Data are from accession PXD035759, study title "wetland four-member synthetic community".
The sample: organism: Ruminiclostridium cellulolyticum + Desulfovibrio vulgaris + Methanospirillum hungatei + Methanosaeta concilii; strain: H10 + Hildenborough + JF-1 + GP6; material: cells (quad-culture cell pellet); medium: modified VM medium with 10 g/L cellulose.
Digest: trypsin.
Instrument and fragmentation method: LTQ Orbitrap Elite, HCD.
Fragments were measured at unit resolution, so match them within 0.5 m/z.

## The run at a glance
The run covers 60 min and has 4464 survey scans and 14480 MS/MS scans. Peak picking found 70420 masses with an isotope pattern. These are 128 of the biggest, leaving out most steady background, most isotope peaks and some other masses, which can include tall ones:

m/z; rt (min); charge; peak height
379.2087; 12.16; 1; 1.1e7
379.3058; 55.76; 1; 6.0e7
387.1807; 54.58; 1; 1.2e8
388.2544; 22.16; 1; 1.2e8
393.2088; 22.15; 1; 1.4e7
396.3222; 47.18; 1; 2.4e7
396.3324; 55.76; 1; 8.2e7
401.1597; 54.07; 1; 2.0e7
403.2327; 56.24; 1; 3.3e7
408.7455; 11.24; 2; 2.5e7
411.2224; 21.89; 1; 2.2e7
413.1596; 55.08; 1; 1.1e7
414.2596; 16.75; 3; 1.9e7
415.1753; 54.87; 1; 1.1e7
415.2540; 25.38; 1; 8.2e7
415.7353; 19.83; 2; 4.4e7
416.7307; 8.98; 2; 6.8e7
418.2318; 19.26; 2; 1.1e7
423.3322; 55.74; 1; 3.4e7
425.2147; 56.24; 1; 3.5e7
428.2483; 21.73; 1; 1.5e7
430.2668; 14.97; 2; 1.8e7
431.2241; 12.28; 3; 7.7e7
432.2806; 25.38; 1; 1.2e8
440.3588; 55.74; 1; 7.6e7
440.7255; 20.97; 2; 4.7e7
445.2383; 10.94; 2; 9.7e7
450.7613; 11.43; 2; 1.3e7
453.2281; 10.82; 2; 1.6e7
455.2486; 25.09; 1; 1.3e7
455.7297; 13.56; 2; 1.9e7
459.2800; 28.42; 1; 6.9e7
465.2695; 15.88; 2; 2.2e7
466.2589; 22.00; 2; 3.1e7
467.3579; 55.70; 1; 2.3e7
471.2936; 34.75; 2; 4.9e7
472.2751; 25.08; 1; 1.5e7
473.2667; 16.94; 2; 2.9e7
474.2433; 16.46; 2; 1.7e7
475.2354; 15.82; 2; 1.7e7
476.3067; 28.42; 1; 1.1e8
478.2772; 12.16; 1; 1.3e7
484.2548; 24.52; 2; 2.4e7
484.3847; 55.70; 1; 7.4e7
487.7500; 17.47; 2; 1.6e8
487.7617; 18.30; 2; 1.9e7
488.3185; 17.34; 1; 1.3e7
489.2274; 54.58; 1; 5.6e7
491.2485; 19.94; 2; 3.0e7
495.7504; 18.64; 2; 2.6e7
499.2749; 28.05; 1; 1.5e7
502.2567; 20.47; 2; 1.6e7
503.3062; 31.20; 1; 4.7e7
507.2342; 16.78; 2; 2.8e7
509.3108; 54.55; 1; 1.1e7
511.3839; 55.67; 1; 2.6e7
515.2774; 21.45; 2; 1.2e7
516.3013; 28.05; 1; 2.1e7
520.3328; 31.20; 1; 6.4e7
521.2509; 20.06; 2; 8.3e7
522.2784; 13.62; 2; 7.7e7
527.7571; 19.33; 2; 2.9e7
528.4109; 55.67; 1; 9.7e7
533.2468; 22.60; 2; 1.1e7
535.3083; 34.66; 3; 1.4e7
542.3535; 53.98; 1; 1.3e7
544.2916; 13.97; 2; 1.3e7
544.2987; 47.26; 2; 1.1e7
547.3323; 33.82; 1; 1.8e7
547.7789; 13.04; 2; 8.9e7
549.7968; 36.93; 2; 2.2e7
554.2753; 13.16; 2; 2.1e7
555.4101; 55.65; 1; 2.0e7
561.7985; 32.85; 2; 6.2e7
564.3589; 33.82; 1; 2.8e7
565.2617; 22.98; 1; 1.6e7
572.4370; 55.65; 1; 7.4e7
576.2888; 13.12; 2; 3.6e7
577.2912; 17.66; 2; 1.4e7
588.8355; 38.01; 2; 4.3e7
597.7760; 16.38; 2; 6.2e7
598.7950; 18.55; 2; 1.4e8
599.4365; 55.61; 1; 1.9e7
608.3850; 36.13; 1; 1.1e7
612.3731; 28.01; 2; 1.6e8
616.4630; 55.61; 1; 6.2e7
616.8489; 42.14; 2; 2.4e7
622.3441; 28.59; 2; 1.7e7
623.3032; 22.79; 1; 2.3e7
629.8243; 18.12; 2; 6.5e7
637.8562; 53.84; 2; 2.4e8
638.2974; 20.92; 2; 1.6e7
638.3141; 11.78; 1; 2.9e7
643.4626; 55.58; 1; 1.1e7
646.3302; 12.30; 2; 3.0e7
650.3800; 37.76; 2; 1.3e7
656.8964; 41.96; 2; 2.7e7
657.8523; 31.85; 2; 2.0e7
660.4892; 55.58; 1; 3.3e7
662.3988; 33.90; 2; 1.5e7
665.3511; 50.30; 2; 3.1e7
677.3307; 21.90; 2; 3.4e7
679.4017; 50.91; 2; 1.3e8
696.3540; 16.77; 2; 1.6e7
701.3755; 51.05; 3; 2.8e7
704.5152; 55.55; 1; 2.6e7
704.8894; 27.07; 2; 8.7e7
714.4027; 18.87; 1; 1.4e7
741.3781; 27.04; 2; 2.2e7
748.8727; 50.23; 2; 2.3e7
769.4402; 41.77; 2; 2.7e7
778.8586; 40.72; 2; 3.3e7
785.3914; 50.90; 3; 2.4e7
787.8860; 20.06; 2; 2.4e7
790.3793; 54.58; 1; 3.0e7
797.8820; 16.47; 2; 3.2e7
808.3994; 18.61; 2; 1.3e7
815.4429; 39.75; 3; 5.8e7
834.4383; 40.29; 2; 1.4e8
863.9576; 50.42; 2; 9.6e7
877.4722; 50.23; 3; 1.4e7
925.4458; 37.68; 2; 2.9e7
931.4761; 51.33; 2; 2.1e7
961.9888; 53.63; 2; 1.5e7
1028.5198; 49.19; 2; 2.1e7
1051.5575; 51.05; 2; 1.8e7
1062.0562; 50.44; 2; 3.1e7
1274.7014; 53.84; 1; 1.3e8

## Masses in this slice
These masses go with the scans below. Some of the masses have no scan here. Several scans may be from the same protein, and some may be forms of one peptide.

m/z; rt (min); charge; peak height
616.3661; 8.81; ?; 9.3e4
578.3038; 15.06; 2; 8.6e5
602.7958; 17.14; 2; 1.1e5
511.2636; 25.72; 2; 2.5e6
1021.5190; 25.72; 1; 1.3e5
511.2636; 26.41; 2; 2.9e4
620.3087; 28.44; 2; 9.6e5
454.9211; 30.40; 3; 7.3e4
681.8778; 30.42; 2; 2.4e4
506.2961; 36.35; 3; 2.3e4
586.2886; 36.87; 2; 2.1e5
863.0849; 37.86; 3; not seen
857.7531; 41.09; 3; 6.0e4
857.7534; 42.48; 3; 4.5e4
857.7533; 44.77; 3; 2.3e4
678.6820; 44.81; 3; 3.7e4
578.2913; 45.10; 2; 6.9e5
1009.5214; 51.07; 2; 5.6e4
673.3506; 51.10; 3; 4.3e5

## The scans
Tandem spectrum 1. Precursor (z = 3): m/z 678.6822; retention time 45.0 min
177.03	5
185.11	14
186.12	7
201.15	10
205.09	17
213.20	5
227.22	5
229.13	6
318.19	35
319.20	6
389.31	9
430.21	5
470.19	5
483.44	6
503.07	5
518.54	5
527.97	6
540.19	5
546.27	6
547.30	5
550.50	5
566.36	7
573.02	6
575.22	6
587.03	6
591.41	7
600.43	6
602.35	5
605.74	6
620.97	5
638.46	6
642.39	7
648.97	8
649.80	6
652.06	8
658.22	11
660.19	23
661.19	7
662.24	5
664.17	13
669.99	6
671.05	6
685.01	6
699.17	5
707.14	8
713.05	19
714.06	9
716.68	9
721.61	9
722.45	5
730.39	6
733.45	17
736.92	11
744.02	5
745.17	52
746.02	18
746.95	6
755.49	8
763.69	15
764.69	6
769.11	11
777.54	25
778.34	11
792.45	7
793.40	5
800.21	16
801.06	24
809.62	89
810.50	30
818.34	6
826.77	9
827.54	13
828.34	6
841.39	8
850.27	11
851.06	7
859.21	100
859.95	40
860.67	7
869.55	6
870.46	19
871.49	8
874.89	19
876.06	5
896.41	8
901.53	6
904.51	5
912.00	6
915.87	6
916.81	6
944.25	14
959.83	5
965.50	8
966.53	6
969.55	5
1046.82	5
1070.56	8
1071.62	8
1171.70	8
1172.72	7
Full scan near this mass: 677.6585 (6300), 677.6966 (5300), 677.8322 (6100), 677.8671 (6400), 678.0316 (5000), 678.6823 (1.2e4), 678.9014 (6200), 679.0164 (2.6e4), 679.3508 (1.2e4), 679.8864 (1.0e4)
Match: FGIVEGLM[Oxidation]TTVHAATNTQK
Certainty: near certain, 99%
Not ruled out: none found
Protein: Glyceraldehyde-3-phosphate dehydrogenase (Ccel_2275, B8I4V8)
Peaks accounted for:
  591.41 y5
  733.45 y7
  870.46 y8
  969.55 y9
  1070.56 y10
  1171.70 y11
  660.19 y12++
  716.68 y13++
  745.17 y14++
  809.62 y15++
  859.21 y16++
  944.25 y18++
  205.09 b2
  318.19 b3
  546.27 b5
  389.31 a4
  871.49 y8 M+1
  1172.72 y11 M+1

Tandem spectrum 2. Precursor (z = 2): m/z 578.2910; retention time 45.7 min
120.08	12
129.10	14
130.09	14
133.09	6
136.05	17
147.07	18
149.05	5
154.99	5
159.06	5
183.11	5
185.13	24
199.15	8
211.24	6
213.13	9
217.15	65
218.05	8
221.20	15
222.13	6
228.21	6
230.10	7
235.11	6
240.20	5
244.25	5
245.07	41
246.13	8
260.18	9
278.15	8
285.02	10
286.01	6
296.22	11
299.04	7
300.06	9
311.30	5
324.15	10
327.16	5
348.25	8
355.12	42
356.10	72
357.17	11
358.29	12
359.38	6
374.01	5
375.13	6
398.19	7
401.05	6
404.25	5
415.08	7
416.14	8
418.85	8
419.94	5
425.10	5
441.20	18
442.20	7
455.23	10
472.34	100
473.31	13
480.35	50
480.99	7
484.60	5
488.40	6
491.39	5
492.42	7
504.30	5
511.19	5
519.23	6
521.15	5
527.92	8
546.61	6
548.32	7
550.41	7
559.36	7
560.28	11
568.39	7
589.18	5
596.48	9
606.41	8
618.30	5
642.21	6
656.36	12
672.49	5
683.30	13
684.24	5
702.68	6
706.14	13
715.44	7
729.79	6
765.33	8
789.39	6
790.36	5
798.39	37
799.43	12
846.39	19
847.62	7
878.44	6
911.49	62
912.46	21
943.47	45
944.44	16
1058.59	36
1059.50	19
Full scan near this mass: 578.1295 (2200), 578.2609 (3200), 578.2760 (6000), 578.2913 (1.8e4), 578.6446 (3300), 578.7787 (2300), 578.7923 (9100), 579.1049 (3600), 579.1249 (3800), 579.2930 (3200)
Match: PFIDLEYMK
Certainty: near certain, 99%
Not ruled out: none found
Protein: Glyceraldehyde-3-phosphate dehydrogenase (Ccel_2275, B8I4V8)
Peaks accounted for:
  147.07 y1
  278.15 y2
  441.20 y3
  683.30 y5
  798.39 y6
  911.49 y7
  1058.59 y8
  245.07 b2
  358.29 b3
  473.31 b4
  715.44 b6
  878.44 b7
  129.10 y1-H2O
  260.18 y2-H2O
  455.23 b4-H2O
  568.39 b5-H2O
  217.15 a2
  120.08 imm. F
  136.05 imm. Y
  442.20 y3 M+1
  684.24 y5 M+1
  799.43 y6 M+1
  912.46 y7 M+1
  1059.50 y8 M+1

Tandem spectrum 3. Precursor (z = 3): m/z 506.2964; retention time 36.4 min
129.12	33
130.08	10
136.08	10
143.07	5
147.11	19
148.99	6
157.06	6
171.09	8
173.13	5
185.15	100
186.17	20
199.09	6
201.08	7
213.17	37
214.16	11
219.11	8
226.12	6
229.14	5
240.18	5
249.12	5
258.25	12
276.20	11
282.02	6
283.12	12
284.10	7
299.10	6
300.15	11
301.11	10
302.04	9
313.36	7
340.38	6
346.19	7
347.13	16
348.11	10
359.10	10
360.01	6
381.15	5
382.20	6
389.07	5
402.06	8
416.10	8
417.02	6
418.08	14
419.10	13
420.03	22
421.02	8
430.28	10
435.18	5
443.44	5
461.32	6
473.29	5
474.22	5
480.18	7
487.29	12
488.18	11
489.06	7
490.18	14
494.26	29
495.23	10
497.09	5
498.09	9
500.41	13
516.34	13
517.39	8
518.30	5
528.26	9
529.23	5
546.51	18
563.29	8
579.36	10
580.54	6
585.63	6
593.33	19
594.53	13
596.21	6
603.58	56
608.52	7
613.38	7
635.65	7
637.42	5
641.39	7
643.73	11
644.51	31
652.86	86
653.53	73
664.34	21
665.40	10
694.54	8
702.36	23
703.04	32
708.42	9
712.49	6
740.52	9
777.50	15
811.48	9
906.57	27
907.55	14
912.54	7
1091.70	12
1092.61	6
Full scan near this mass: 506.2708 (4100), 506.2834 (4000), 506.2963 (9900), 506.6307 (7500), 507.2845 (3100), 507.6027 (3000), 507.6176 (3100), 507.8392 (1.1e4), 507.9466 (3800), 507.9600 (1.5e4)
Match: LVVNGKEIAVFAEK
Certainty: near certain, 99%
Not ruled out: none found
Protein: Glyceraldehyde-3-phosphate dehydrogenase (Ccel_2275, B8I4V8)
Peaks accounted for:
  147.11 y1
  276.20 y2
  347.13 y3
  494.26 y4
  593.33 y5
  664.34 y6
  777.50 y7
  1091.70 y10
  546.51 y10++
  603.58 y11++
  652.86 y12++
  702.36 y13++
  213.17 b2
  740.52 b7
  129.12 y1-H2O
  185.15 a2
  906.57 y8 or b9-H2O
  500.41 precursor-H2O+++
  495.23 y4 M+1
  665.40 y6 M+1
  1092.61 y10 M+1

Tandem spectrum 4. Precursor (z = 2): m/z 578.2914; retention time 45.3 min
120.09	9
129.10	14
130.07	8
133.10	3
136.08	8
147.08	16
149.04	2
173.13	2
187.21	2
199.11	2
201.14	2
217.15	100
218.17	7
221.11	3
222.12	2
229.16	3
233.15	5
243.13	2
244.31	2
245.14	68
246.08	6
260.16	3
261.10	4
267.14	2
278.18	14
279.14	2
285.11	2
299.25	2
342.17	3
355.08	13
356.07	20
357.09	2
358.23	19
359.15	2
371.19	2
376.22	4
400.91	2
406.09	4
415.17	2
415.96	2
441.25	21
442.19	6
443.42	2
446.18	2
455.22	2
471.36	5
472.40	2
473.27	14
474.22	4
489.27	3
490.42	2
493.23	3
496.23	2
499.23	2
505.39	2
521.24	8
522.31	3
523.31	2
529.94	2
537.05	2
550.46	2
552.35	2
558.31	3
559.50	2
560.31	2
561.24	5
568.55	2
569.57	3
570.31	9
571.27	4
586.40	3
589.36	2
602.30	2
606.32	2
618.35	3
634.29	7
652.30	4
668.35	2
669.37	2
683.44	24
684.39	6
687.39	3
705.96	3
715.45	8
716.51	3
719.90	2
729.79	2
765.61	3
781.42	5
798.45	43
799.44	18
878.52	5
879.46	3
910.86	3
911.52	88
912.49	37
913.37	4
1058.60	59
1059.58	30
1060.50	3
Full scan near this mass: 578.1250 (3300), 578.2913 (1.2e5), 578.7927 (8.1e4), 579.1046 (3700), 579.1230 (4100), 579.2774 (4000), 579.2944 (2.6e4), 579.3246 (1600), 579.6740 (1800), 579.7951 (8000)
The same precursor as scan 2 and at about the same time. Shared peaks include that scan's b7, y1, y2, y3, y5, y6, y7 and y8.
Match: PFIDLEYMK
Certainty: near certain, 99%
Not ruled out: none found
Protein: Glyceraldehyde-3-phosphate dehydrogenase (Ccel_2275, B8I4V8)
Peaks accounted for:
  147.08 y1
  278.18 y2
  441.25 y3
  570.31 y4
  683.44 y5
  342.17 y5++
  798.45 y6
  911.52 y7
  1058.60 y8
  245.14 b2
  358.23 b3
  473.27 b4
  586.40 b5
  715.45 b6
  878.52 b7
  129.10 y1-H2O
  260.16 y2-H2O
  552.35 y4-H2O
  781.42 y6-NH3
  455.22 b4-H2O
  217.15 a2
  687.39 a6
  120.09 imm. F
  136.08 imm. Y
  359.15 b3 M+1
  442.19 y3 M+1
  474.22 b4 M+1
  571.27 y4 M+1
  684.39 y5 M+1
  716.51 b6 M+1
  799.44 y6 M+1
  879.46 b7 M+1
  912.49 y7 M+1
  1059.58 y8 M+1

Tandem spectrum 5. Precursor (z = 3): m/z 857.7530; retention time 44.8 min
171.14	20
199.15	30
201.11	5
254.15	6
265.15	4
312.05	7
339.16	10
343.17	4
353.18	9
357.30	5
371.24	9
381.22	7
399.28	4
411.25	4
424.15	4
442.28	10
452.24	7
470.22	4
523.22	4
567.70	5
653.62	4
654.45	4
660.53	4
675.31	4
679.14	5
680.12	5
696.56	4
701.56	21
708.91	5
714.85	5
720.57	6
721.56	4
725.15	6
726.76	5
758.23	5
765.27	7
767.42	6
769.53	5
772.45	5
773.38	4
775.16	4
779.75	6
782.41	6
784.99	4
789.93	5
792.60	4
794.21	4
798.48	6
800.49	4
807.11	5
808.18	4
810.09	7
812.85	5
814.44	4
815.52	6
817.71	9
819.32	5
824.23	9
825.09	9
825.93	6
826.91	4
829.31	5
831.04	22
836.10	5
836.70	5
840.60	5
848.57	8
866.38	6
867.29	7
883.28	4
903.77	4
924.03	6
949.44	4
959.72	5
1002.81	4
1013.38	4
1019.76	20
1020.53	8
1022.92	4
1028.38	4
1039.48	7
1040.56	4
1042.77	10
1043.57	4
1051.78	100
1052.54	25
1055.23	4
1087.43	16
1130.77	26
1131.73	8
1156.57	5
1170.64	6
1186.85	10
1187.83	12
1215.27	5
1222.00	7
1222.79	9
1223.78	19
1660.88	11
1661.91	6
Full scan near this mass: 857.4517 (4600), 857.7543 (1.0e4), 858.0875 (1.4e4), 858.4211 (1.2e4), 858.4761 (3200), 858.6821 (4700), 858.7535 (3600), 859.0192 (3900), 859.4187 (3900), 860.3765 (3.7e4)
Match: VVISAPSADAPM[Oxidation]FVMGVNDDKYTK
Certainty: very likely, 90%
Not ruled out: VVISAPSADAPMFVM[Oxidation]GVNDDKYTK, long shot, 5%
Protein: Glyceraldehyde-3-phosphate dehydrogenase (Ccel_2275, B8I4V8)
Peaks accounted for under the best match:
  411.25 y3
  883.28 y7
  1039.48 y9
  1170.64 y10
  708.91 y12++
  782.41 y13++
  1660.88 y14
  831.04 y14++
  924.03 y16++
  1051.78 y19++
  1087.43 y20++
  1130.77 y21++
  1186.85 y22++
  825.09 y23+++
  199.15 b2
  399.28 b4
  470.22 b5
  840.60 b9
  1042.77 y19-H2O++
  381.22 b4-H2O
  171.14 a2
  371.24 a4
  442.28 y7++ or a5
  701.56 b14++ or y19+++
  1040.56 y9 M+1
  1661.91 y14 M+1

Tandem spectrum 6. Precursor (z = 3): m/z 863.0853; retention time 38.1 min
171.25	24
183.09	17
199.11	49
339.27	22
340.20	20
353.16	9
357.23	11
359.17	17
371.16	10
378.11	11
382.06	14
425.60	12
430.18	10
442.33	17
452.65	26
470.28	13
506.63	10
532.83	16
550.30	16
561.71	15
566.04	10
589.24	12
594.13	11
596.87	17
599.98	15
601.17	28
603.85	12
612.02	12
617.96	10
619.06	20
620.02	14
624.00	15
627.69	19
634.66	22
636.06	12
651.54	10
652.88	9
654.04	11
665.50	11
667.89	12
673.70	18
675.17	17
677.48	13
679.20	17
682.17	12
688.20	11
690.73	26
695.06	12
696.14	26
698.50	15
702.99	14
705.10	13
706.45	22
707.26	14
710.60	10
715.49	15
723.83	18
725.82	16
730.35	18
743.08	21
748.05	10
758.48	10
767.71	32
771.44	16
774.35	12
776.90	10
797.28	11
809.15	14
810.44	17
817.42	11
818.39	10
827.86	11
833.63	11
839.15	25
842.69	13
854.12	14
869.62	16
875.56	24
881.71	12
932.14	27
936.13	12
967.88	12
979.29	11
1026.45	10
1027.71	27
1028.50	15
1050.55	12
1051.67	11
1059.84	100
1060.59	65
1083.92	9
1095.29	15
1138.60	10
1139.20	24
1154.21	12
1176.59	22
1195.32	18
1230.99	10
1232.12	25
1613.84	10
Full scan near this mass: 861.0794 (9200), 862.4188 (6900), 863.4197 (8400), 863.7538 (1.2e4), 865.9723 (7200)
Against scan 5, this peptide measures about 16.00 Da heavier. The peaks in common include that scan's b2 and b5. Shifted by that mass, divided by the ion's charge: that scan's y14++ to 839.15, y16++ to 932.14, y19++ to 1059.84, y20++ to 1095.29, y21++ to 1138.60.
Match: VVISAPSADAPM[Oxidation]FVM[Oxidation]GVNDDKYTK
Certainty: very likely, 90%
Not ruled out: none found
Protein: Glyceraldehyde-3-phosphate dehydrogenase (Ccel_2275, B8I4V8)
Peaks accounted for:
  839.15 y14++
  932.14 y16++
  1059.84 y19++
  1095.29 y20++
  1138.60 y21++
  1195.32 y22++
  199.11 b2
  470.28 b5
  442.33 y7++ or a5
  967.88 y17++ or b19++

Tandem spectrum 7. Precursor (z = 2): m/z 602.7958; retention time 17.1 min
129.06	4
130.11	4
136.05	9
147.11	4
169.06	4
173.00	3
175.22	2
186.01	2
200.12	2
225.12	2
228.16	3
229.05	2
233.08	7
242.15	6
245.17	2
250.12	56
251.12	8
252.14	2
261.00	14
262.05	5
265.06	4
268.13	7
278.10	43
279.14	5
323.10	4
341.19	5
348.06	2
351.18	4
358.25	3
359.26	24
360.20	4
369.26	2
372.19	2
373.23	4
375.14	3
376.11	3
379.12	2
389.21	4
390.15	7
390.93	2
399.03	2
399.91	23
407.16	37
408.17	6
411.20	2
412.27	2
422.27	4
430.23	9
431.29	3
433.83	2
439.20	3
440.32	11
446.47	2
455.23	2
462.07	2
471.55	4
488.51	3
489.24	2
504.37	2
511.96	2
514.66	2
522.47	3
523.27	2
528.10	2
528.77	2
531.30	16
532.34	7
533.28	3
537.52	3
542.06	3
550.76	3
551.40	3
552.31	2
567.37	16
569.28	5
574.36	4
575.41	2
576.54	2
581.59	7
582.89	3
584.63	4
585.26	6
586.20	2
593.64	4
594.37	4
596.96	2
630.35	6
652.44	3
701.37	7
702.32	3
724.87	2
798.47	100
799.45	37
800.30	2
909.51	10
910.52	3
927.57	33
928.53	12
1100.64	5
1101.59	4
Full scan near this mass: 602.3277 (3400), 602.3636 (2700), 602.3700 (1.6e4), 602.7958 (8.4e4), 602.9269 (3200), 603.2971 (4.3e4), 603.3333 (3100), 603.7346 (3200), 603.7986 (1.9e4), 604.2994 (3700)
Match: NYEPAVTAPDK
Certainty: near certain, 99%
Not ruled out: none found
Protein: NAD(+) diphosphatase (Ccel_2937, B8I8D1)
Peaks accounted for:
  147.11 y1
  359.26 y3
  430.23 y4
  531.30 y5
  630.35 y6
  701.37 y7
  798.47 y8
  399.91 y8++
  927.57 y9
  278.10 b2
  407.16 b3
  245.17 y2-NH3
  341.19 y3-H2O
  412.27 y4-H2O
  909.51 y9-H2O
  261.00 b2-NH3
  389.21 b3-H2O
  390.15 b3-NH3
  250.12 a2
  379.12 a3
  136.05 imm. Y
  360.20 y3 M+1
  408.17 b3 M+1
  431.29 y4 M+1
  532.34 y5 M+1
  702.32 y7 M+1
  799.45 y8 M+1
  928.53 y9 M+1

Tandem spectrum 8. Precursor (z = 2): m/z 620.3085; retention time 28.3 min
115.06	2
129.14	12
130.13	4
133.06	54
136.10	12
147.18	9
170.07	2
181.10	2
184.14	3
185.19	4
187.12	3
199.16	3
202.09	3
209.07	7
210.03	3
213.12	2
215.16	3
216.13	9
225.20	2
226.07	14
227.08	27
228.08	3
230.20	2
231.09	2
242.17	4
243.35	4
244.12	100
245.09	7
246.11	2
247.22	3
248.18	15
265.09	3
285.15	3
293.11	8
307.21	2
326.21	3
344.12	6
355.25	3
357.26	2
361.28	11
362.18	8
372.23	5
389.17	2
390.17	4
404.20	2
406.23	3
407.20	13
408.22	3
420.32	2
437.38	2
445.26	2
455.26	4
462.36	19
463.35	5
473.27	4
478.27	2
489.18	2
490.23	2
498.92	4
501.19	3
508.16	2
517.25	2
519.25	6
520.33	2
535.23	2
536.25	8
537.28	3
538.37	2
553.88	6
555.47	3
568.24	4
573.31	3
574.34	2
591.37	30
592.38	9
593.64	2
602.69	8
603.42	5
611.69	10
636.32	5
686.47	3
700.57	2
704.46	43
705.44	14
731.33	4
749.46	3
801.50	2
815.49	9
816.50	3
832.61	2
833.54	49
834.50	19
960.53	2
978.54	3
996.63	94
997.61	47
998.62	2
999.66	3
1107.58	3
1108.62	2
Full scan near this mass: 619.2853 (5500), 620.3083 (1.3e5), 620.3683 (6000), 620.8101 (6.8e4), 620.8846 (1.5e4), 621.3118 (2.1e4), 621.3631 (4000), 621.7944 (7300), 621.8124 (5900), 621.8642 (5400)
Match: DQYEIETITK
Certainty: near certain, 99%
Not ruled out: none found
Protein: Peptidase M24 (Ccel_1923, B8I3C8)
Peaks accounted for:
  147.18 y1
  248.18 y2
  361.28 y3
  462.36 y4
  591.37 y5
  704.46 y6
  833.54 y7
  996.63 y8
  244.12 b2
  407.20 b3
  536.25 b4
  129.14 y1-H2O
  230.20 y2-H2O
  445.26 y4-NH3
  573.31 y5-H2O
  686.47 y6-H2O
  815.49 y7-H2O
  978.54 y8-H2O
  1107.58 y9-NH3
  226.07 b2-H2O
  227.08 b2-NH3
  389.17 b3-H2O
  390.17 b3-NH3
  519.25 b4-NH3
  216.13 a2
  136.10 imm. Y
  408.22 b3 M+1
  463.35 y4 M+1
  520.33 b4-NH3 M+1
  537.28 b4 M+1
  592.38 y5 M+1
  705.44 y6 M+1
  834.50 y7 M+1
  997.61 y8 M+1

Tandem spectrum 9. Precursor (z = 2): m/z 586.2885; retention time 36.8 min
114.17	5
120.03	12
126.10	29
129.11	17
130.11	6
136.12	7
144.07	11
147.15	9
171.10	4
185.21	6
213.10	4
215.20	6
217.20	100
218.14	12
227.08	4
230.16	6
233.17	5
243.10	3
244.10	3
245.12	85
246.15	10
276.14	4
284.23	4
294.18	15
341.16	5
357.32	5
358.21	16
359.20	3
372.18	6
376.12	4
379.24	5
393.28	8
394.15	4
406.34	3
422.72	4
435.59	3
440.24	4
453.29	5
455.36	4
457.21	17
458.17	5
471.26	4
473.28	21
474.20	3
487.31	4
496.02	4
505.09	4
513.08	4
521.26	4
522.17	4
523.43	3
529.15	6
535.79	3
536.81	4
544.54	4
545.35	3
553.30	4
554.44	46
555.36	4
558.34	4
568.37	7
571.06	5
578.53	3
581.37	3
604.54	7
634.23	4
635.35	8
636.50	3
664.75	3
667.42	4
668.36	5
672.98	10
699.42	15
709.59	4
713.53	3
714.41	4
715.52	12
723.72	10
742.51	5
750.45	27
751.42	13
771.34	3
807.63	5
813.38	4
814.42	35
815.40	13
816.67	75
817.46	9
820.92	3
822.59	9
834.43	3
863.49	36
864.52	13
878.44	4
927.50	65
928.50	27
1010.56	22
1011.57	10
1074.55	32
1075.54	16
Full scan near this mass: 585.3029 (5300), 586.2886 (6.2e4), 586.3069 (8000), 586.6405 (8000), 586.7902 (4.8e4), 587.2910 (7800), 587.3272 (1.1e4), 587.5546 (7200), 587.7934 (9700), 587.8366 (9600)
Compared with scan 4, this peptide measures about 15.99 Da heavier. Recurring here: that scan's b2, b3, b4, b6, b7 and y1. Shifted by that mass: that scan's y2 to 294.18, y3 to 457.21, y5 to 699.42, y6 to 814.42, y7 to 927.50.
Match: PFIDLEYM[Oxidation]K
Certainty: near certain, 99%
Not ruled out: none found
Protein: Glyceraldehyde-3-phosphate dehydrogenase (Ccel_2275, B8I4V8)
Peaks accounted for:
  147.15 y1
  294.18 y2
  457.21 y3
  699.42 y5
  814.42 y6
  927.50 y7
  1074.55 y8
  245.12 b2
  358.21 b3
  473.28 b4
  715.52 b6
  878.44 b7
  129.11 y1-H2O
  276.14 y2-H2O
  440.24 y3-NH3
  227.08 b2-H2O
  217.20 a2
  558.34 a5
  120.03 imm. F
  136.12 imm. Y
  359.20 b3 M+1
  458.17 y3 M+1
  474.20 b4 M+1
  815.40 y6 M+1
  928.50 y7 M+1
  1075.54 y8 M+1

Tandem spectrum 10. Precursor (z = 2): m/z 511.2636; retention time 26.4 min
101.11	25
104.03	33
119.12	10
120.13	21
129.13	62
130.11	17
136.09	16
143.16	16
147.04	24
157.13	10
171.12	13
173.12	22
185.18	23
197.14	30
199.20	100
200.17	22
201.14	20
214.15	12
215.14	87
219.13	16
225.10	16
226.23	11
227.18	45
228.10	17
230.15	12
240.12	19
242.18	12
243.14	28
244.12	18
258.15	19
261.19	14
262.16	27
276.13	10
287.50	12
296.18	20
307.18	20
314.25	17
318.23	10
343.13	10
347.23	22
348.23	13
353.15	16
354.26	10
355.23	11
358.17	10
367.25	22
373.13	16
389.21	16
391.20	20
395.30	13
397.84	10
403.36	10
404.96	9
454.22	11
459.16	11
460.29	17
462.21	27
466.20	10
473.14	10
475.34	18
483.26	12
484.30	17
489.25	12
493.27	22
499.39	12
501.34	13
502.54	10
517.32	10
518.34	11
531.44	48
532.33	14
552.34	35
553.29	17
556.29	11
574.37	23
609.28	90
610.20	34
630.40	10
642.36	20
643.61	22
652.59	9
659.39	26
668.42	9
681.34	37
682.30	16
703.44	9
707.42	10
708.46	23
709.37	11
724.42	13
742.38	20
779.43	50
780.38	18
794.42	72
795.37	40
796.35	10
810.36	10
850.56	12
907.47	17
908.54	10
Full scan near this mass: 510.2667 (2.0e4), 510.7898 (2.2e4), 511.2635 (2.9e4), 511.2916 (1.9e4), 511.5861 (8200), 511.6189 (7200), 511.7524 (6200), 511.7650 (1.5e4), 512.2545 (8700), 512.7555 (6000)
Match: EIAVFAEKD
Certainty: near certain, 99%
Not ruled out: none found
Protein: Glyceraldehyde-3-phosphate dehydrogenase (Ccel_2275, B8I4V8)
Peaks accounted for:
  262.16 y2
  391.20 y3
  462.21 y4
  609.28 y5
  708.46 y6
  779.43 y7
  243.14 b2
  314.25 b3
  225.10 b2-H2O
  296.18 b3-H2O
  742.38 b7-H2O
  215.14 a2
  120.13 imm. F
  610.20 y5 M+1
  709.37 y6 M+1
  780.38 y7 M+1

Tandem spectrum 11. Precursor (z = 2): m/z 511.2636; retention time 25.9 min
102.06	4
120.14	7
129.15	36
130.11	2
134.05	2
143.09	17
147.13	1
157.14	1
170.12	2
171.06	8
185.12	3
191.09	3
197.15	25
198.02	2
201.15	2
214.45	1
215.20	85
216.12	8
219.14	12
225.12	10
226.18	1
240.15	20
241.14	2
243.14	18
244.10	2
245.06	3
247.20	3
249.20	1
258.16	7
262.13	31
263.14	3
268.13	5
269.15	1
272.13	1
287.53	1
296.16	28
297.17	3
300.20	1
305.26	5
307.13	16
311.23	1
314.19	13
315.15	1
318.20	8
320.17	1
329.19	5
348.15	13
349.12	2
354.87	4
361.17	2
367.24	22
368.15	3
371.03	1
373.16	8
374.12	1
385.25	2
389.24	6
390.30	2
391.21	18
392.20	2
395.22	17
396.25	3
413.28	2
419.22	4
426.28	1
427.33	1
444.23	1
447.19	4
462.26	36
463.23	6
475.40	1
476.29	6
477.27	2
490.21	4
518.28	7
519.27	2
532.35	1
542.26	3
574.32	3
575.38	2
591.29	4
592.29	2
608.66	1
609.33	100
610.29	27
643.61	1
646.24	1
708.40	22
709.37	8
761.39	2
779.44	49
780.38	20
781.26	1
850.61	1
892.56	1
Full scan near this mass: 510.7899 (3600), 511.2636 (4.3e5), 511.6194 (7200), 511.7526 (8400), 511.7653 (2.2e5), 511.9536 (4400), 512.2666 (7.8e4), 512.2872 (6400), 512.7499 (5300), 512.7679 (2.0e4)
Same precursor as scan 10. Recurring here: scan 10's b2, b3, y2, y3, y4, y5, y6 and y7.
Match: EIAVFAEKD
Certainty: near certain, 99%
Not ruled out: none found
Protein: Glyceraldehyde-3-phosphate dehydrogenase (Ccel_2275, B8I4V8)
Peaks accounted for:
  134.05 y1
  262.13 y2
  391.21 y3
  462.26 y4
  609.33 y5
  305.26 y5++
  708.40 y6
  354.87 y6++
  779.44 y7
  243.14 b2
  314.19 b3
  245.06 y2-NH3
  373.16 y3-H2O
  591.29 y5-H2O
  761.39 y7-H2O
  225.12 b2-H2O
  296.16 b3-H2O
  395.22 b4-H2O
  542.26 b5-H2O
  102.06 a1
  215.20 a2
  120.14 imm. F
  374.12 y3-H2O M+1
  392.20 y3 M+1
  396.25 b4-H2O M+1
  463.23 y4 M+1
  610.29 y5 M+1
  709.37 y6 M+1
  780.38 y7 M+1

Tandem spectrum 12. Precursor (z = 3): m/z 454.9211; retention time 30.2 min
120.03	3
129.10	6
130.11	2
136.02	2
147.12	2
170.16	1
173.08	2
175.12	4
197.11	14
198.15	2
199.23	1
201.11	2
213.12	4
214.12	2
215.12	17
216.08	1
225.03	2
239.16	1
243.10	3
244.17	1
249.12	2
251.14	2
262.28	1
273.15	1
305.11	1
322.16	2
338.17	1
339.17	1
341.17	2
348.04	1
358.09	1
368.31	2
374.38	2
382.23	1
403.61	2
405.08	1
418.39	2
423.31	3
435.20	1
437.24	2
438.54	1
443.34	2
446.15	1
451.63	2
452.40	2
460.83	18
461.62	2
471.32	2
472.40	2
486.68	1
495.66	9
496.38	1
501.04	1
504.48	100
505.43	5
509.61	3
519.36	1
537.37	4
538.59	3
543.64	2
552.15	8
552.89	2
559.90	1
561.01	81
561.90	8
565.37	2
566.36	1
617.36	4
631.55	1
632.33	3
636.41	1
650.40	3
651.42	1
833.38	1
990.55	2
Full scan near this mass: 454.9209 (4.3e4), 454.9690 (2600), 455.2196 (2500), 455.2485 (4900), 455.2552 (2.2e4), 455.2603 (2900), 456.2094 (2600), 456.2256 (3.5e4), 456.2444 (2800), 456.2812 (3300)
Match: EILSNRLNTFR
Certainty: near certain, 99%
Not ruled out: none found
Protein: Peptidase M24 (Ccel_1923, B8I3C8)
Peaks accounted for:
  175.12 y1
  322.16 y2
  423.31 y3
  537.37 y4
  650.40 y5
  460.83 y7++
  504.48 y8++
  561.01 y9++
  617.36 y10++
  243.10 b2
  215.12 a2
  495.66 y8-H2O++ or y8-NH3++
  552.15 y9-H2O++ or y9-NH3++
  120.03 imm. F
  651.42 y5 M+1

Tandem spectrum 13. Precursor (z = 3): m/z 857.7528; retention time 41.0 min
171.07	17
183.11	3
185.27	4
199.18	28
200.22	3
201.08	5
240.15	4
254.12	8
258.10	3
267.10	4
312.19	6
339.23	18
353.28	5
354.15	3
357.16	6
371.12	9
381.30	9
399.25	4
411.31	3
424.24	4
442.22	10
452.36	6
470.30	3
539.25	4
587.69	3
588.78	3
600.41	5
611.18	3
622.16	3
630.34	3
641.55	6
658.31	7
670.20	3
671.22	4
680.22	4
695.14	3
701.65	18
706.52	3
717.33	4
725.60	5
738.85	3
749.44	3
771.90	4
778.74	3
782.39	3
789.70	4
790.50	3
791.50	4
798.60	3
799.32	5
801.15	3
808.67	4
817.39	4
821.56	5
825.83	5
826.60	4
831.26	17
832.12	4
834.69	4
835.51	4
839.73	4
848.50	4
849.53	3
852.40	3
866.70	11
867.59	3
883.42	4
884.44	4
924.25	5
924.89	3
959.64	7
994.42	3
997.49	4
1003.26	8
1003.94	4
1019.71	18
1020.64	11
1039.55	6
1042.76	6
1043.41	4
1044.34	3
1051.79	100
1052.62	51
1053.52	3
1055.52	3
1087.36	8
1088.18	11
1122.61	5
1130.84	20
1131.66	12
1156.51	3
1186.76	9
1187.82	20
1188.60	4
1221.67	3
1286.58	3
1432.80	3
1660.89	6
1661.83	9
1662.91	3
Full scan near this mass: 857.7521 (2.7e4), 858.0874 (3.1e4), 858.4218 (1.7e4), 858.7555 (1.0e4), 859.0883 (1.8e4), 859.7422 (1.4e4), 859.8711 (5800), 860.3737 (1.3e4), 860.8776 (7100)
Same precursor as scan 5, but 4 min earlier. A modification may sit on another residue here, which would move the fragments between the two sites. Shared peaks include scan 5's y7, y9, y13++, y14, y14++, y19++, y20++ and y21++.
Match: VVISAPSADAPMFVM[Oxidation]GVNDDKYTK
Certainty: near certain, 98%
Not ruled out: none found
Protein: Glyceraldehyde-3-phosphate dehydrogenase (Ccel_2275, B8I4V8)
Peaks accounted for:
  411.31 y3
  539.25 y4
  883.42 y7
  1039.55 y9
  1432.80 y12
  782.39 y13++
  1660.89 y14
  831.26 y14++
  866.70 y15++
  1051.79 y19++
  701.65 y19+++
  1087.36 y20++
  1130.84 y21++
  199.18 b2
  312.19 b3
  399.25 b4
  470.30 b5
  1286.58 b13
  381.30 b4-H2O
  452.36 b5-H2O
  171.07 a2
  371.12 a4
  442.22 y7++ or a5
  1186.76 y10 or y22++

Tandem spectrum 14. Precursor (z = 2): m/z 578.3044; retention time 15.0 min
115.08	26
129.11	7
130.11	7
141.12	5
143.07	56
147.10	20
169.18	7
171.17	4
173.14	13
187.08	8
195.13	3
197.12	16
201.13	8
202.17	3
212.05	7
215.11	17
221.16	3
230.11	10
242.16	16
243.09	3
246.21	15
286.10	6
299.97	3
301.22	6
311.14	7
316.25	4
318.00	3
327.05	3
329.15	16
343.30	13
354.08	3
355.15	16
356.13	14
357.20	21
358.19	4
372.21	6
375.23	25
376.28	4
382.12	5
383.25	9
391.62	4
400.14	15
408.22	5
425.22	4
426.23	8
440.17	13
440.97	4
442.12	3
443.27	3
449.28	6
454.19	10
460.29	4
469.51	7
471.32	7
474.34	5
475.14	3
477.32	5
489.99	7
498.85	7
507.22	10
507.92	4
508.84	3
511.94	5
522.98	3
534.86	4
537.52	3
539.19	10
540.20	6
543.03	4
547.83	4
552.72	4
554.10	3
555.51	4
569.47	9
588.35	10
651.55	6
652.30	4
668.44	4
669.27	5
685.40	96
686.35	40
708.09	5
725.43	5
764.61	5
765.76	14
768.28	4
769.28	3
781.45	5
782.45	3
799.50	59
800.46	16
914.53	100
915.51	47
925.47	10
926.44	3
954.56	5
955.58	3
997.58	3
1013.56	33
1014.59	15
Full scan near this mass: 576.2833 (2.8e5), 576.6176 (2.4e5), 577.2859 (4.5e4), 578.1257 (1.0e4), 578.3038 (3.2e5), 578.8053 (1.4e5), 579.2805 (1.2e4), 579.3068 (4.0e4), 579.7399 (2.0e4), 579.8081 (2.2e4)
Match: AAVNN[Deamidated]PNVEVK
Certainty: likely, 65%
Not ruled out: AAVN[Deamidated]NPNVEVK, long shot, 35%
Protein: Glyceraldehyde-3-phosphate dehydrogenase (Ccel_2275, B8I4V8)
Peaks accounted for under the best match:
  147.10 y1
  246.21 y2
  375.23 y3
  474.34 y4
  588.35 y5
  685.40 y6
  343.30 y6++
  800.46 y7
  914.53 y8
  1013.56 y9
  507.22 y9++
  143.07 b2
  242.16 b3
  471.32 b5
  781.45 b8
  129.11 y1-H2O
  130.11 y1-NH3
  357.20 y3-H2O
  454.19 b5-NH3
  115.08 a2
  569.47 precursor-H2O++
  376.28 y3 M+1
  686.35 y6 M+1
  915.51 y8 M+1
  1014.59 y9 M+1

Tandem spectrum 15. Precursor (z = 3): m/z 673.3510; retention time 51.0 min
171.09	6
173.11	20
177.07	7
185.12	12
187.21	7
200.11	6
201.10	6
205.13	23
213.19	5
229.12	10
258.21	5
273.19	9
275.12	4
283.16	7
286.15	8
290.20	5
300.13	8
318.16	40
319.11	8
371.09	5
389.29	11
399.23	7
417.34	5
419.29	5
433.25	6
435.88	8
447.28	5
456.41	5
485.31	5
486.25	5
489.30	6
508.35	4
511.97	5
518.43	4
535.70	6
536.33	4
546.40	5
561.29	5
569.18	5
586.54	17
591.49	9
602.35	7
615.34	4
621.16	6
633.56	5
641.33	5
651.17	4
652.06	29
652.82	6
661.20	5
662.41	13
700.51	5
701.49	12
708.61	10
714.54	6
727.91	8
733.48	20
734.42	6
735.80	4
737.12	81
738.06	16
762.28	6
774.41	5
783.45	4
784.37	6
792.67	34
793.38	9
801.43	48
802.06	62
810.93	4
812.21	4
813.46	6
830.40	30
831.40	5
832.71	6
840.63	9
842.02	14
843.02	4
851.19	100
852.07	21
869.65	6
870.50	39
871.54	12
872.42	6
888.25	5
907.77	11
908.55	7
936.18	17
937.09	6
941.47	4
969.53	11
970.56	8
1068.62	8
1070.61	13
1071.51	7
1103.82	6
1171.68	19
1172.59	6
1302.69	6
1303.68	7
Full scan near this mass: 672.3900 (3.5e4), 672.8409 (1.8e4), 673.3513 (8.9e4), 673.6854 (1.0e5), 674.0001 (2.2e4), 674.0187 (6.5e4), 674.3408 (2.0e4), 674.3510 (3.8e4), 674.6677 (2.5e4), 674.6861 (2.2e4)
Relative to scan 1, the neutral mass is about 15.99 Da lighter. Shared peaks include scan 1's b3, b5, y5, y7, y8, y9, y10 and y11. Moved by the same mass, divided by the ion's charge: scan 1's y12++ to 652.06, y13++ to 708.61, y14++ to 737.12, y15++ to 801.43, y16++ to 851.19.
Match: FGIVEGLMTTVHAATNTQK
Certainty: near certain, 99%
Not ruled out: none found
Protein: Glyceraldehyde-3-phosphate dehydrogenase (Ccel_2275, B8I4V8)
Peaks accounted for:
  591.49 y5
  662.41 y6
  733.48 y7
  870.50 y8
  969.53 y9
  485.31 y9++
  1070.61 y10
  1171.68 y11
  586.54 y11++
  1302.69 y12
  652.06 y12++
  708.61 y13++
  737.12 y14++
  801.43 y15++
  851.19 y16++
  907.77 y17++
  936.18 y18++
  205.13 b2
  318.16 b3
  417.34 b4
  546.40 b5
  714.54 b14++
  258.21 y2-NH3
  792.67 y15-H2O++
  842.02 y16-H2O++
  290.20 a3
  389.29 a4
  734.42 y7 M+1
  871.54 y8 M+1
  970.56 y9 M+1
  1071.51 y10 M+1
  1172.59 y11 M+1

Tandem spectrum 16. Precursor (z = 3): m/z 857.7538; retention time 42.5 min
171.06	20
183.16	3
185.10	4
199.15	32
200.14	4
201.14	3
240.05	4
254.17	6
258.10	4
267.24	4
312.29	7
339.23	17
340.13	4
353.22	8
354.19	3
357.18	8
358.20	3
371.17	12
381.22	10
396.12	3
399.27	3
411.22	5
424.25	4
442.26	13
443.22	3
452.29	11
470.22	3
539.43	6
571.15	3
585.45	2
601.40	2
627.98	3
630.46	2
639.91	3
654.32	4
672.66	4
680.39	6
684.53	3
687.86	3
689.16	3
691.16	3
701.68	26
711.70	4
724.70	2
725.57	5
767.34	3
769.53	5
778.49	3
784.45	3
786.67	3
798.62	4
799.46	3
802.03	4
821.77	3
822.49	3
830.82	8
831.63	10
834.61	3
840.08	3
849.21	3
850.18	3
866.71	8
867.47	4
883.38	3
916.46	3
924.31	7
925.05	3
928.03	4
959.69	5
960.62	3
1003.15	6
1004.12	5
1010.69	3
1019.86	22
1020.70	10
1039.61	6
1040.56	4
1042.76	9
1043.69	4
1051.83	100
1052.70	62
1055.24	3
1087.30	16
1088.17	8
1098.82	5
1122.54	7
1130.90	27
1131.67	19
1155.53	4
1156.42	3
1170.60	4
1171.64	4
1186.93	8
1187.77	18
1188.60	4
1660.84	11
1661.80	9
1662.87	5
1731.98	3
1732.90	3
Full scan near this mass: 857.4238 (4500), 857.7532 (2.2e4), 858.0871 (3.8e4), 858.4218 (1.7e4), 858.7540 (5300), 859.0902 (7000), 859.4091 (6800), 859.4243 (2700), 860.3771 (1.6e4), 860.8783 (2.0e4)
The same precursor as scan 5, but 2 min earlier. Recurring here: that scan's y7, y9, y10, y14, y14++, y19++, y20++ and y21++.
Match: VVISAPSADAPM[Oxidation]FVMGVNDDKYTK
Certainty: very likely, 90%
Not ruled out: VVISAPSADAPMFVM[Oxidation]GVNDDKYTK, long shot, 10%
Protein: Glyceraldehyde-3-phosphate dehydrogenase (Ccel_2275, B8I4V8)
Peaks accounted for under the best match:
  411.22 y3
  769.53 y6
  883.38 y7
  1039.61 y9
  1170.60 y10
  1660.84 y14
  830.82 y14++
  1731.98 y15
  1003.15 y18++
  1051.83 y19++
  1087.30 y20++
  1130.90 y21++
  199.15 b2
  312.29 b3
  399.27 b4
  470.22 b5
  1155.53 b12
  1042.76 y19-H2O++
  381.22 b4-H2O
  452.29 b5-H2O
  171.06 a2
  371.17 a4
  442.26 y7++ or a5
  701.68 b14++ or y19+++
  1040.56 y9 M+1
  1156.42 b12 M+1
  1661.80 y14 M+1
  1732.90 y15 M+1

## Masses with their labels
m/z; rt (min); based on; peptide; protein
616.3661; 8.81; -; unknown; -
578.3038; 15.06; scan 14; AAVNN[Deamidated]PNVEVK (site uncertain); Glyceraldehyde-3-phosphate dehydrogenase (B8I4V8)
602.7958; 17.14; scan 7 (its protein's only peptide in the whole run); NYEPAVTAPDK; NAD(+) diphosphatase (B8I8D1) (rests on one peptide)
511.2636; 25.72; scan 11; EIAVFAEKD; Glyceraldehyde-3-phosphate dehydrogenase (B8I4V8)
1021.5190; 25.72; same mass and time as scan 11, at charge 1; EIAVFAEKD; Glyceraldehyde-3-phosphate dehydrogenase (B8I4V8)
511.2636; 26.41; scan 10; EIAVFAEKD; Glyceraldehyde-3-phosphate dehydrogenase (B8I4V8)
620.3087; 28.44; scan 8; DQYEIETITK; Peptidase M24 (B8I3C8)
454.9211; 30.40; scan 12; EILSNRLNTFR; Peptidase M24 (B8I3C8)
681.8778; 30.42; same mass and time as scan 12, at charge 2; EILSNRLNTFR; Peptidase M24 (B8I3C8)
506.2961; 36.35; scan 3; LVVNGKEIAVFAEK; Glyceraldehyde-3-phosphate dehydrogenase (B8I4V8)
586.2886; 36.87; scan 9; PFIDLEYM[Oxidation]K; Glyceraldehyde-3-phosphate dehydrogenase (B8I4V8)
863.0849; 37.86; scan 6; VVISAPSADAPM[Oxidation]FVM[Oxidation]GVNDDKYTK; Glyceraldehyde-3-phosphate dehydrogenase (B8I4V8)
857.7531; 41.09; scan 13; VVISAPSADAPMFVM[Oxidation]GVNDDKYTK; Glyceraldehyde-3-phosphate dehydrogenase (B8I4V8)
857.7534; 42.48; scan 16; VVISAPSADAPM[Oxidation]FVMGVNDDKYTK (site uncertain); Glyceraldehyde-3-phosphate dehydrogenase (B8I4V8)
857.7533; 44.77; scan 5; VVISAPSADAPM[Oxidation]FVMGVNDDKYTK (site uncertain); Glyceraldehyde-3-phosphate dehydrogenase (B8I4V8)
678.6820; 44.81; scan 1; FGIVEGLM[Oxidation]TTVHAATNTQK; Glyceraldehyde-3-phosphate dehydrogenase (B8I4V8)
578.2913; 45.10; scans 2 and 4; PFIDLEYMK; Glyceraldehyde-3-phosphate dehydrogenase (B8I4V8)
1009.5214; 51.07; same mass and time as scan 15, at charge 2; FGIVEGLMTTVHAATNTQK; Glyceraldehyde-3-phosphate dehydrogenase (B8I4V8)
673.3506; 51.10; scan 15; FGIVEGLMTTVHAATNTQK; Glyceraldehyde-3-phosphate dehydrogenase (B8I4V8)

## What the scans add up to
- Scans 1, 2, 3, 4, 5, 6, 9, 10, 11, 13, 14, 15 and 16: 6 peptides of Glyceraldehyde-3-phosphate dehydrogenase (Ccel_2275, B8I4V8). These scans cover residues 20-30, 35-43, 66-80, 118-141 and 167-185 of its 335 residues.
- Scans 8 and 12: 2 peptides of Peptidase M24 (Ccel_1923, B8I3C8). These scans cover residues 5-15 and 137-146 of its 361 residues.